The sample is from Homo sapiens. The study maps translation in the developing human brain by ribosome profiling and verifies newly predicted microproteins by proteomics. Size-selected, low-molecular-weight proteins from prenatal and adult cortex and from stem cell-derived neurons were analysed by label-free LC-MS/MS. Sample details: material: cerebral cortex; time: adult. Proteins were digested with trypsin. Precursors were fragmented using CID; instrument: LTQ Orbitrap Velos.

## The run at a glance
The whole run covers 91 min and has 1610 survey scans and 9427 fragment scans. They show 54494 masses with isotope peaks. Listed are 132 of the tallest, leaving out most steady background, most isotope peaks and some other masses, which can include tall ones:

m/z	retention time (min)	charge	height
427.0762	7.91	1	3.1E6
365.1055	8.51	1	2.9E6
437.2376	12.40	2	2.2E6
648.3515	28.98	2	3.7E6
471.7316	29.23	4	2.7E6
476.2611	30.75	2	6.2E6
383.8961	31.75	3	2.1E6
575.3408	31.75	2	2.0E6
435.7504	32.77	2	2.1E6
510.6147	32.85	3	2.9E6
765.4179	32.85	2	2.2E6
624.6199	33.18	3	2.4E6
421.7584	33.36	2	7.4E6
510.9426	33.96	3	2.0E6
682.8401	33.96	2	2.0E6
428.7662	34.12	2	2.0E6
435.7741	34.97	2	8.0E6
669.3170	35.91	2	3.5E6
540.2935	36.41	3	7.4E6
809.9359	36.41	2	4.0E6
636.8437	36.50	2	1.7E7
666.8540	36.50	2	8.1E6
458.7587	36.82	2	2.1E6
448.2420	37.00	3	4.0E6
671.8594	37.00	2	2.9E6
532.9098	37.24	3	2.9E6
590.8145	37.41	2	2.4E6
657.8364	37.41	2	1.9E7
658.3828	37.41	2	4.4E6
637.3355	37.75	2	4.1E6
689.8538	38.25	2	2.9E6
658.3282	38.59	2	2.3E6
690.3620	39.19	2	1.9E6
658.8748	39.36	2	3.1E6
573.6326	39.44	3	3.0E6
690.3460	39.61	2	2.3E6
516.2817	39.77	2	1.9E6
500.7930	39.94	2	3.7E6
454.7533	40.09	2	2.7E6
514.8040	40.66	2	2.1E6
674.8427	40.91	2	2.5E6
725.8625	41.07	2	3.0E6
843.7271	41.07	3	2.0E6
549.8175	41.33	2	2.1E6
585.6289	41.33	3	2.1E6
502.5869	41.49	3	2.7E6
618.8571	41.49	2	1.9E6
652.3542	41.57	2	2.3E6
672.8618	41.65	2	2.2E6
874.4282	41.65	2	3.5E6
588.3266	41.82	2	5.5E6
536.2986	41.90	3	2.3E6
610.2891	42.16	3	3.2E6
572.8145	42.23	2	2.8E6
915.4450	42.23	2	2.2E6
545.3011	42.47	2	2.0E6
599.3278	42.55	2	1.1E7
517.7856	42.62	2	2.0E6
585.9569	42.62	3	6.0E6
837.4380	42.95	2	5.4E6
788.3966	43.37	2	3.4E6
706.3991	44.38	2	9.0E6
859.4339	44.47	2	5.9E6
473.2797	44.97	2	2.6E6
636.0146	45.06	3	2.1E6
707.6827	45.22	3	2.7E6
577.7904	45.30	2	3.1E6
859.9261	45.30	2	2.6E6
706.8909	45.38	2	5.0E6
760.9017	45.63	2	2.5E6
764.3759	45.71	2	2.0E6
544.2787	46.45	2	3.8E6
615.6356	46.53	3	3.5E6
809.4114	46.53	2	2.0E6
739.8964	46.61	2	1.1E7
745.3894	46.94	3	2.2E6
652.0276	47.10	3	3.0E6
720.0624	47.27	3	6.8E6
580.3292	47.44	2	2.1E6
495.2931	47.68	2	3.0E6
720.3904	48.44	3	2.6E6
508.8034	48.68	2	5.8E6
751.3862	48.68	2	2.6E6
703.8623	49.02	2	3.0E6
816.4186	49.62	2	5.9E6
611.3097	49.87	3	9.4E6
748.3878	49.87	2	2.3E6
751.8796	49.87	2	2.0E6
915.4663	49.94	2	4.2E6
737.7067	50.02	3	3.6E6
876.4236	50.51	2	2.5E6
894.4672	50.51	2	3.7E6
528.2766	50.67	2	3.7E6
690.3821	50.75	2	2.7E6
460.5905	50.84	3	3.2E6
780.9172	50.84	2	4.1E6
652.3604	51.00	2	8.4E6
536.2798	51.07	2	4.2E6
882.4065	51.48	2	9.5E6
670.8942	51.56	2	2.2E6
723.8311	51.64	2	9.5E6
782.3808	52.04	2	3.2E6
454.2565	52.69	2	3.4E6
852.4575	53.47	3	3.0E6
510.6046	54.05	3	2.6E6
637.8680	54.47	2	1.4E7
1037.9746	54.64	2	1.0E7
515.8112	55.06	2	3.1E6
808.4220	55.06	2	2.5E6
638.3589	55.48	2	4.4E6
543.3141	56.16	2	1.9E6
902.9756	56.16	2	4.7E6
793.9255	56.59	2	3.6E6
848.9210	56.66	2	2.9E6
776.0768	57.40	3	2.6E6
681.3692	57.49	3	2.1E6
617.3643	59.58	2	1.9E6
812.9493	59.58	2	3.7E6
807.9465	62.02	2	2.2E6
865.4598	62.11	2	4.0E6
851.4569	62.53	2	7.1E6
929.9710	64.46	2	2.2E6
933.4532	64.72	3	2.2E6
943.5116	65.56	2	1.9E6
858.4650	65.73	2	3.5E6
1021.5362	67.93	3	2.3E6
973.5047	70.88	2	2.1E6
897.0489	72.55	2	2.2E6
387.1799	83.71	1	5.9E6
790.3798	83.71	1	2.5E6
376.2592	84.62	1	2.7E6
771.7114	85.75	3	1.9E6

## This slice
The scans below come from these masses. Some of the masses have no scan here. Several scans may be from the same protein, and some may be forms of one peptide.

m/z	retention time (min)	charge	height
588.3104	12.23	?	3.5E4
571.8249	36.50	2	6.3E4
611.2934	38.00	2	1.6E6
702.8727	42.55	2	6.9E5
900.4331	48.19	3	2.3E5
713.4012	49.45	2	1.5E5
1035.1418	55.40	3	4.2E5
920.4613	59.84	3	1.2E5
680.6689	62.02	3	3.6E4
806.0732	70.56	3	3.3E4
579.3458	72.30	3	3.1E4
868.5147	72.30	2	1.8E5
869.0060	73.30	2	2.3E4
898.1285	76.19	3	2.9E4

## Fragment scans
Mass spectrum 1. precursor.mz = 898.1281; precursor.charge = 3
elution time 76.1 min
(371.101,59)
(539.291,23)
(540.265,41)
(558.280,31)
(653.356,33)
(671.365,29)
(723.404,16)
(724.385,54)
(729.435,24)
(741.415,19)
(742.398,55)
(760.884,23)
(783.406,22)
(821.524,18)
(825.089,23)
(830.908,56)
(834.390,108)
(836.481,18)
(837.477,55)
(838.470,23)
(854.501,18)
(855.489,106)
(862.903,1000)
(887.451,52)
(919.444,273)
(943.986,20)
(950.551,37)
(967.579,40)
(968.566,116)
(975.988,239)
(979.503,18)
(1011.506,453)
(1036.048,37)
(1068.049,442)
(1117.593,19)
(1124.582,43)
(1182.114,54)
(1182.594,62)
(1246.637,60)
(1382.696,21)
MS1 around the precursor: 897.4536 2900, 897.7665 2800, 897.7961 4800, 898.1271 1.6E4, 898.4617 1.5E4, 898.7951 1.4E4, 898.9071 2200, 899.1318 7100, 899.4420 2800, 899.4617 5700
Marked peaks:
- 760.88: y13++
- 834.39: y14++
- 862.90: y15++
- 919.44: y16++
- 975.99: y17++
- 1011.51: y18++
- 1068.05: y19++
- 1124.58: y20++
- 1182.11: y21++
- 1246.64: y22++
- 558.28: b5+
- 671.37: b6+
- 742.40: b7+
- 855.49: b8+
- 968.57: b9+
- 830.91: y15-CH4SO++
- 887.45: y16-CH4SO++
- 943.99: y17-CH4SO++
- 979.50: y18-CH4SO++
- 1036.05: y19-CH4SO++
- 540.27: b5-H2O+
- 653.36: b6-H2O+
- 724.39: b7-H2O+
- 837.48: b8-H2O+
- 838.47: b8-NH3+
- 950.55: b9-H2O+
First choice: SLQ[Deamidated]DIIAILGM[Oxidation]DELSEEDKLTVSR
Chance of being right: 0.85

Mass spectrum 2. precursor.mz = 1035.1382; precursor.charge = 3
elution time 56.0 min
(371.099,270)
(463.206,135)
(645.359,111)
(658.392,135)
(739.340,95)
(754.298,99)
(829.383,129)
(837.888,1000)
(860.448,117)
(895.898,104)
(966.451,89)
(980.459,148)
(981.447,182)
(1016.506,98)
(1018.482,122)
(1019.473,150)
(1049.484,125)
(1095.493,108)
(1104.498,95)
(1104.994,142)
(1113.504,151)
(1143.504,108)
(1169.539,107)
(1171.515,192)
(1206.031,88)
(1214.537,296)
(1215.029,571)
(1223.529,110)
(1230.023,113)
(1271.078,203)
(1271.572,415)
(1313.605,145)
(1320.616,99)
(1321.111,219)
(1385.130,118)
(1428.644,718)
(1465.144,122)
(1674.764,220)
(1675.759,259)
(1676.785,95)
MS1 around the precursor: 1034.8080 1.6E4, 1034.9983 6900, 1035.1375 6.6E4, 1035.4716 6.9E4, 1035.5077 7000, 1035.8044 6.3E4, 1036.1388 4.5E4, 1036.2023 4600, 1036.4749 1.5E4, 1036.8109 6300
Marked peaks:
- 645.36: y5+
- 1019.47: y9+
- 739.34: y13++
- 1675.76: y15+
- 895.90: y16++
- 1049.48: y19++
- 1171.52: y21++
- 1215.03: y22++
- 1271.57: y23++
- 1321.11: y24++
- 463.21: b3+
- 1143.50: b9+
- 1313.61: b11+
- 1428.64: b12+
- 1230.02: b22++
- 1465.14: b26++
- 829.38: y15-H2O++
- 1104.99: y20-H2O++
- 1206.03: y22-H2O++
First choice: FWEVISDEHGIDPTGTYHGDSDLQ[Deamidated]LDR
Chance of being right: 0.55
Competing matches: FWEVISDEHGIDPTGSYHGDSDLQLER as its M+1 isotope (0.30)
More than one sequence is compatible with the scan.

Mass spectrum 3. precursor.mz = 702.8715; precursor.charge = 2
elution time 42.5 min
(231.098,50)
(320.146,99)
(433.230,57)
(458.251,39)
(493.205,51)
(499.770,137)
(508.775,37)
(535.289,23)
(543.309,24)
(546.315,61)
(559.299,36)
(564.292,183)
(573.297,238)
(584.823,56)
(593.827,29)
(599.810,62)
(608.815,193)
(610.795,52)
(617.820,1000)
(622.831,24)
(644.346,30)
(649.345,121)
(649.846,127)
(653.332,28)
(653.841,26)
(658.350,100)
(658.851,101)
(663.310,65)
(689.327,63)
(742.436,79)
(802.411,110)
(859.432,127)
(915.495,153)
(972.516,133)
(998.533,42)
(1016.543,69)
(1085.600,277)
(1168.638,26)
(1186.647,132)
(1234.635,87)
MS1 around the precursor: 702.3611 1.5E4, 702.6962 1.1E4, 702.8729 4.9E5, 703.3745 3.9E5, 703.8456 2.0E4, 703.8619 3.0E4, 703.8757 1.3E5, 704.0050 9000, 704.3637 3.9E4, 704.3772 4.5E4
Marked peaks:
- 320.15: y3+
- 433.23: y4+
- 546.32: y5+
- 742.44: y7+
- 1234.64: y11+
- 617.82: y11++
- 663.31: b6+
- 859.43: b8+
- 972.52: b9+
- 1085.60: b10+
- 543.31: b10++
- 1186.65: b11+
- 593.83: b11++
- 658.35: b12++
- 608.82: y11-H2O++
- 1168.64: b11-H2O+
- 584.82: b11-H2O++
- 649.35: b12-H2O++
- 231.10: int TE
- 493.21: int PEEH
- 689.33: int PEEHPV
- 649.85: b12-H2O++ 13C
- 658.85: b12++ 13C
First choice: VAPEEHPVLLTEA
Chance of being right: 0.99

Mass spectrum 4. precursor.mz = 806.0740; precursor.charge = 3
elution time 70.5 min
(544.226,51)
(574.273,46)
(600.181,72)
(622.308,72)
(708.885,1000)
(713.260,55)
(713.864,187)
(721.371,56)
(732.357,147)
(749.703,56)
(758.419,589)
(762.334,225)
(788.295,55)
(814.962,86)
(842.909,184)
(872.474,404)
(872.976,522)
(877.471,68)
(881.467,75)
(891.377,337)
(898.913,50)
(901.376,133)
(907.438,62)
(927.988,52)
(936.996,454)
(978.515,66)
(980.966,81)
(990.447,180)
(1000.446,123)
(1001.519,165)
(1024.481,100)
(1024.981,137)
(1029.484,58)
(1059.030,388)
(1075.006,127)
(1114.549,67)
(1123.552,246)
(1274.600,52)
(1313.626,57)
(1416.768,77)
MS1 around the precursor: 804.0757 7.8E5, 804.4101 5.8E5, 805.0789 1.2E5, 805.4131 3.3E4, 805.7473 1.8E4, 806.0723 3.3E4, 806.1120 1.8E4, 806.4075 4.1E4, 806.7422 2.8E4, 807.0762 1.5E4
Marked peaks:
- 622.31: y4+
- 721.37: y5+
- 877.47: y7+
- 978.52: y8+
- 1416.77: y12+
- 708.89: y12++
- 758.42: y13++
- 814.96: y14++
- 872.47: y15++
- 937.00: y16++
- 1001.52: y17++
- 1059.03: y18++
- 1123.55: y19++
- 544.23: b5+
- 788.30: b7+
- 901.38: b8+
- 1000.45: b9+
- 927.99: y16-H2O++
- 1114.55: y19-H2O++
- 872.98: y15++ 13C
First choice: GIEDEQ[Deamidated]DLVPLEVTGVVFHYR
Chance of being right: 0.98

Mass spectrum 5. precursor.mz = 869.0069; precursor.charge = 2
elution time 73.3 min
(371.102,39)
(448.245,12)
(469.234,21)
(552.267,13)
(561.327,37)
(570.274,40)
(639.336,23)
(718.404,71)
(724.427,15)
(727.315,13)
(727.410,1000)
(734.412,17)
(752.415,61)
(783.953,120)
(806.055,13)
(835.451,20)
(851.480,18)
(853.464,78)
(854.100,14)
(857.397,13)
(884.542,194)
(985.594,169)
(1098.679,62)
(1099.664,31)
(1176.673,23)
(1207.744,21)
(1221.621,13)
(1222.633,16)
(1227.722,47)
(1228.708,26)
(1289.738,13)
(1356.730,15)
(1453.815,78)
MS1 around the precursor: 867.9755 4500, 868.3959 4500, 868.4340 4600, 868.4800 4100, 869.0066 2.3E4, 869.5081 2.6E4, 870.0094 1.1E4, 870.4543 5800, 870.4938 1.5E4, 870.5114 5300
Marked peaks:
- 448.25: y4+
- 561.33: y5+
- 884.54: y8+
- 985.59: y9+
- 1098.68: y10+
- 1227.72: y11+
- 1453.82: y13+
- 727.41: y13++
- 783.95: y14++
- 639.34: b6+
- 752.42: b7+
- 853.46: b8+
- 1176.67: b11+
- 718.40: y13-H2O++
- 734.41: b7-H2O+
- 835.45: b8-H2O+
- 724.43: a7+
- 570.27: int PEELT
First choice: GLLPEELTPLILATQ[Deamidated]K
Chance of being right: 0.95

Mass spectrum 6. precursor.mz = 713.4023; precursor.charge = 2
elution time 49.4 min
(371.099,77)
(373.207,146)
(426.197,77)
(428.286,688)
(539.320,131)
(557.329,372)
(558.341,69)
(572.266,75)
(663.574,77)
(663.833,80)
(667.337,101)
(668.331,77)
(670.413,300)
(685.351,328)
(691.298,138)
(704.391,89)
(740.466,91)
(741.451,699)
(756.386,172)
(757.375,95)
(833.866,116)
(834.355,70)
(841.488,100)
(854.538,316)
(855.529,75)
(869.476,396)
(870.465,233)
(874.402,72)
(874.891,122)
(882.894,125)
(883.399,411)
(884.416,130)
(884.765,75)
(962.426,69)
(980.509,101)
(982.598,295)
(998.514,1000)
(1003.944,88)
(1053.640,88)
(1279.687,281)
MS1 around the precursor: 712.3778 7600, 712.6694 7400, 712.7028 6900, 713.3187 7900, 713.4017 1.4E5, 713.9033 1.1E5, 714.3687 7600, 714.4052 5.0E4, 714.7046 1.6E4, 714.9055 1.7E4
Marked peaks:
- 428.29: y4+
- 557.33: y5+
- 670.41: y6+
- 741.45: y7+
- 854.54: y8+
- 982.60: y9+
- 1053.64: y10+
- 572.27: b6+
- 685.35: b7+
- 756.39: b8+
- 869.48: b9+
- 998.51: b10+
- 1279.69: b13+
- 426.20: b5-H2O+
- 667.34: b7-H2O+
- 668.33: b7-NH3+
- 980.51: b10-H2O+
- 704.39: prec-H2O++
First choice: GDVTAQIALQ[Deamidated]PALK
Chance of being right: 0.99

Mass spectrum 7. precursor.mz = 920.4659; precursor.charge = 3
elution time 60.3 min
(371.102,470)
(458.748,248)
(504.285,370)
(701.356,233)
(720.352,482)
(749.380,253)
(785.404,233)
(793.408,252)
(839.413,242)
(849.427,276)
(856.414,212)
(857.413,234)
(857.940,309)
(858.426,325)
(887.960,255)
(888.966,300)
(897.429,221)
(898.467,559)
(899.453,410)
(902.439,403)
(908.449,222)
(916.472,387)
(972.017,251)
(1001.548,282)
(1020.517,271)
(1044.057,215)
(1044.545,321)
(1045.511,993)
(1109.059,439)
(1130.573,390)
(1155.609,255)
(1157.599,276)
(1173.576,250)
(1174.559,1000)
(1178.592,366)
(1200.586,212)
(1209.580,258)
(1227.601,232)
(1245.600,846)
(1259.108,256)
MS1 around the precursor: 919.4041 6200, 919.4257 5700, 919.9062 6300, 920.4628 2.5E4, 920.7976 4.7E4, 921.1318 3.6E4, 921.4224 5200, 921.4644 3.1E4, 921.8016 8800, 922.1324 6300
Marked peaks:
- 504.29: y4+
- 720.35: y6+
- 916.47: y8+
- 458.75: y8++
- 1045.51: y9+
- 1174.56: y10+
- 1245.60: y11+
- 1173.58: b10+
- 701.36: b12++
- 793.41: b14++
- 857.94: b15++
- 1020.52: b18++
- 898.47: y8-H2O+
- 899.45: y8-NH3+
- 1227.60: y11-H2O+
- 1178.59: y21-H2O++
- 749.38: b13-NH3++
- 849.43: b15-NH3++
First choice: QKEVNENFAIDLIAEQ[Deamidated]PVSEVETR
Chance of being right: 0.80

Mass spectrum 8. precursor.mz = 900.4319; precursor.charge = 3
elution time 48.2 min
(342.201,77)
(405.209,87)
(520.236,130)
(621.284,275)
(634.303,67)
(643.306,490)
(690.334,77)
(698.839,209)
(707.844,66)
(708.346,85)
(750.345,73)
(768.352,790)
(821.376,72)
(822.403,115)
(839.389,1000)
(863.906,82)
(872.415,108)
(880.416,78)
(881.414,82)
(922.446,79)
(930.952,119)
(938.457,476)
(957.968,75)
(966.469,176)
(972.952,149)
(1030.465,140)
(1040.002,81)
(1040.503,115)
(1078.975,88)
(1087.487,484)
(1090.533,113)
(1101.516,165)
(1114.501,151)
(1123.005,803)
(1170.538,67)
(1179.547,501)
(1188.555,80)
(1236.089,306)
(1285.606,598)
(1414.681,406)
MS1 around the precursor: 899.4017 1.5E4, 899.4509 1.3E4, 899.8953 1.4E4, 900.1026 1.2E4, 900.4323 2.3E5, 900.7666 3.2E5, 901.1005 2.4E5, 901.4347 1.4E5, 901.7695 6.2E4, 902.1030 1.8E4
Marked peaks:
- 405.21: y3+
- 520.24: y4+
- 621.28: y5+
- 768.35: y6+
- 839.39: y7+
- 938.46: y8+
- 1101.52: y9+
- 1188.56: y10+
- 1285.61: y11+
- 643.31: y11++
- 822.40: y14++
- 972.95: y17++
- 1030.47: y18++
- 1087.49: y19++
- 1123.01: y20++
- 1179.55: y21++
- 1236.09: y22++
- 342.20: b3+
- 1414.68: b13+
- 707.84: b13++
- 881.41: b16++
- 930.95: b17++
- 966.47: b18++
- 1040.00: b19++
- 1090.53: b20++
- 750.35: y6-H2O+
- 821.38: y7-H2O+
- 1170.54: y10-H2O+
- 634.30: y11-H2O++
- 1078.98: y19-NH3++
- 1114.50: y20-NH3++
- 698.84: b13-H2O++
- 872.42: b16-H2O++
- 922.45: b17-NH3++
- 708.35: b13++ 13C
- 1040.50: b19++ 13C
First choice: VEIIANDQ[Deamidated]GN[Deamidated]RTTPSYVAFTDTER
Chance of being right: 0.50
Competing matches: VEILANDQ[Deamidated]GN[Deamidated]RTTPSYVAFTDTER (0.50)
The I/L forms fit the peaks equally well.

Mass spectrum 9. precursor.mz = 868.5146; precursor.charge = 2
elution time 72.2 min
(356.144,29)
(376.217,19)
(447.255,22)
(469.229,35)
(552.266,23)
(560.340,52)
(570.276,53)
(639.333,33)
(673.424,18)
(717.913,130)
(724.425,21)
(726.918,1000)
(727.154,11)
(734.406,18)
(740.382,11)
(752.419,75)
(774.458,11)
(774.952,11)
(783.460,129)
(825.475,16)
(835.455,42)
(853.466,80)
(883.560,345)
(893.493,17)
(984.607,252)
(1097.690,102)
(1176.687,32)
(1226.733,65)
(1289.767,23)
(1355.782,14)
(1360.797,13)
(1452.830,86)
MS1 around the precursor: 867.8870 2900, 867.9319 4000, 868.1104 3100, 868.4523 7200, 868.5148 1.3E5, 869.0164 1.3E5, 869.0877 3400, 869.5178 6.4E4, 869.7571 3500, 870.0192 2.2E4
Compared with scan 5, the neutral mass is about 0.98 Da lighter. The peaks in common include that scan's b6+, b7+, b8+ and b11+. Shifted by that mass: that scan's y4+ to 447.26, y5+ to 560.34, y8+ to 883.56, y9+ to 984.61, y10+ to 1097.69.
Marked peaks:
- 376.22: y3+
- 447.26: y4+
- 560.34: y5+
- 673.42: y6+
- 883.56: y8+
- 984.61: y9+
- 1097.69: y10+
- 1226.73: y11+
- 1355.78: y12+
- 1452.83: y13+
- 726.92: y13++
- 783.46: y14++
- 639.33: b6+
- 752.42: b7+
- 853.47: b8+
- 1176.69: b11+
- 1289.77: b12+
- 1360.80: b13+
- 717.91: y13-H2O++
- 774.46: y14-H2O++
- 774.95: y14-NH3++
- 734.41: b7-H2O+
- 835.46: b8-H2O+
- 724.43: a7+
- 825.48: a8+
- 356.14: int PEE
- 469.23: int LPEE
- 570.28: int PEELT
First choice: GLLPEELTPLILATQK
Chance of being right: 0.99

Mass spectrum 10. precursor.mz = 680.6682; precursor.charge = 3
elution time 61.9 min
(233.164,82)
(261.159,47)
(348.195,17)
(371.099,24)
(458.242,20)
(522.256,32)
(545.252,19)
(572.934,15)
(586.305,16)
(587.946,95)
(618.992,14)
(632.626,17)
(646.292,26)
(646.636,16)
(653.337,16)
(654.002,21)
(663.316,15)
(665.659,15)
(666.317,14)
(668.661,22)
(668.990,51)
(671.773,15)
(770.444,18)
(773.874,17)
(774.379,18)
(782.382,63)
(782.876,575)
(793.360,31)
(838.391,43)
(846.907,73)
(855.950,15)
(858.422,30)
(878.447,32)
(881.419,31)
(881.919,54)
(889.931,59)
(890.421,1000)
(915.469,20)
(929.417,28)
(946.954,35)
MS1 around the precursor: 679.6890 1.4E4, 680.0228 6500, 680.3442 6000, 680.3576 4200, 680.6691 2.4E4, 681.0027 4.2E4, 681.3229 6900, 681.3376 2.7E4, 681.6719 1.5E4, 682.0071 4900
Marked peaks:
- 545.25: y5+
- 646.29: y6+
- 793.36: y7+
- 782.88: y14++
- 846.91: y15++
- 890.42: y16++
- 946.95: y17++
- 261.16: b2+
- 348.20: b3+
- 773.87: y14-H2O++
- 774.38: y14-NH3++
- 838.39: y15-NH3++
- 858.42: y16-CH4SO++
- 881.42: y16-H2O++
- 881.92: y16-NH3++
- 458.24: b4-H2O+
- 233.16: a2+
First choice: FLSQPFQ[Deamidated]VAEVFTGHM[Oxidation]GK
Chance of being right: 0.75

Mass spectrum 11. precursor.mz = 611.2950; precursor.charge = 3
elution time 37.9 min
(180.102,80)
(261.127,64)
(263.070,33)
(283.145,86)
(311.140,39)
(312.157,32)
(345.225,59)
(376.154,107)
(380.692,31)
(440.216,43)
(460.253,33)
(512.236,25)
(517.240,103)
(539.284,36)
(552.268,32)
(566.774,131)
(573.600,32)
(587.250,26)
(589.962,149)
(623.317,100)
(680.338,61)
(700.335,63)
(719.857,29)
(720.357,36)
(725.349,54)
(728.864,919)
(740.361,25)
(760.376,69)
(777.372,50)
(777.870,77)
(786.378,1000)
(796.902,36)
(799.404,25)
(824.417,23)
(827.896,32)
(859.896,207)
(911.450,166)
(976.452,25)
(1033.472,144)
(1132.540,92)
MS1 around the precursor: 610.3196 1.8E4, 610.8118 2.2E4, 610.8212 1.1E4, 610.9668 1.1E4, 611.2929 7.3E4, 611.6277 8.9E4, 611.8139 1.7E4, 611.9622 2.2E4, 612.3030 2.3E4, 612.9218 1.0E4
Marked peaks:
- 345.23: y3+
- 460.25: y4+
- 623.32: y5+
- 760.38: y6+
- 380.69: y6++
- 976.45: y8+
- 1033.47: y9+
- 517.24: y9++
- 1132.54: y10+
- 566.77: y10++
- 680.34: y12++
- 728.86: y13++
- 786.38: y14++
- 859.90: y15++
- 573.60: y15+++
- 261.13: b2+
- 376.15: b3+
- 587.25: b5+
- 700.34: b6+
- 799.40: b7+
- 719.86: y13-H2O++
- 720.36: y13-NH3++
- 777.37: y14-H2O++
- 777.87: y14-NH3++
- 827.90: y15-CH4SO++
- 312.16: b3-CH4SO+
- 589.96: prec-CH4SO+++
- 263.07: int M[Oxidation]D
- 440.22: int DPNI
First choice: IM[Oxidation]DPNIVGSEHYDVAR
Chance of being right: 0.99
Probable second peptide in the scan: FYSVNVDYSK, charge 2, m/z 611.29; its peaks: b2+ 311.14, y4+ 512.24, y6+ 725.35, y7+ 824.42, y8+ 911.45

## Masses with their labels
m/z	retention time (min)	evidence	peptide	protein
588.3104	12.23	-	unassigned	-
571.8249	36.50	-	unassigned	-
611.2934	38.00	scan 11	IM[Oxidation]DPNIVGSEHYDVAR	ATP5F1B
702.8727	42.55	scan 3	VAPEEHPVLLTEA	ACTG1 (or a close relative)
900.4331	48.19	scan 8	VEIIANDQ[Deamidated]GN[Deamidated]RTTPSYVAFTDTER (I or L uncertain)	HSPA8 (or a close relative)
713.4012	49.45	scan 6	GDVTAQIALQ[Deamidated]PALK	SOD2
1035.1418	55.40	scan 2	FWEVISDEHGIDPTGTYHGDSDLQ[Deamidated]LDR (uncertain)	TUBB, if the peptide is right
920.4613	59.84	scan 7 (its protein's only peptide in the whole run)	QKEVNENFAIDLIAEQ[Deamidated]PVSEVETR (uncertain)	NDUFS6, if the peptide is right (rests on one peptide)
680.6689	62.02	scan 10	FLSQPFQ[Deamidated]VAEVFTGHM[Oxidation]GK (uncertain)	ATP5F1B, if the peptide is right
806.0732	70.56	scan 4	GIEDEQ[Deamidated]DLVPLEVTGVVFHYR	NCAN
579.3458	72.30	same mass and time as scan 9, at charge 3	GLLPEELTPLILATQK	ETFA
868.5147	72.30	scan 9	GLLPEELTPLILATQK	ETFA
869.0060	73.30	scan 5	GLLPEELTPLILATQ[Deamidated]K	ETFA
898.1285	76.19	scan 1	SLQ[Deamidated]DIIAILGM[Oxidation]DELSEEDKLTVSR	ATP5F1B

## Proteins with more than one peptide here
- Scans 1 and 11: 2 peptides of ATP synthase F(1) complex subunit beta, mitochondrial (ATP5F1B, P06576). These scans cover residues 407-422 and 433-456 of its 529 residues. Scan 10 may belong here too.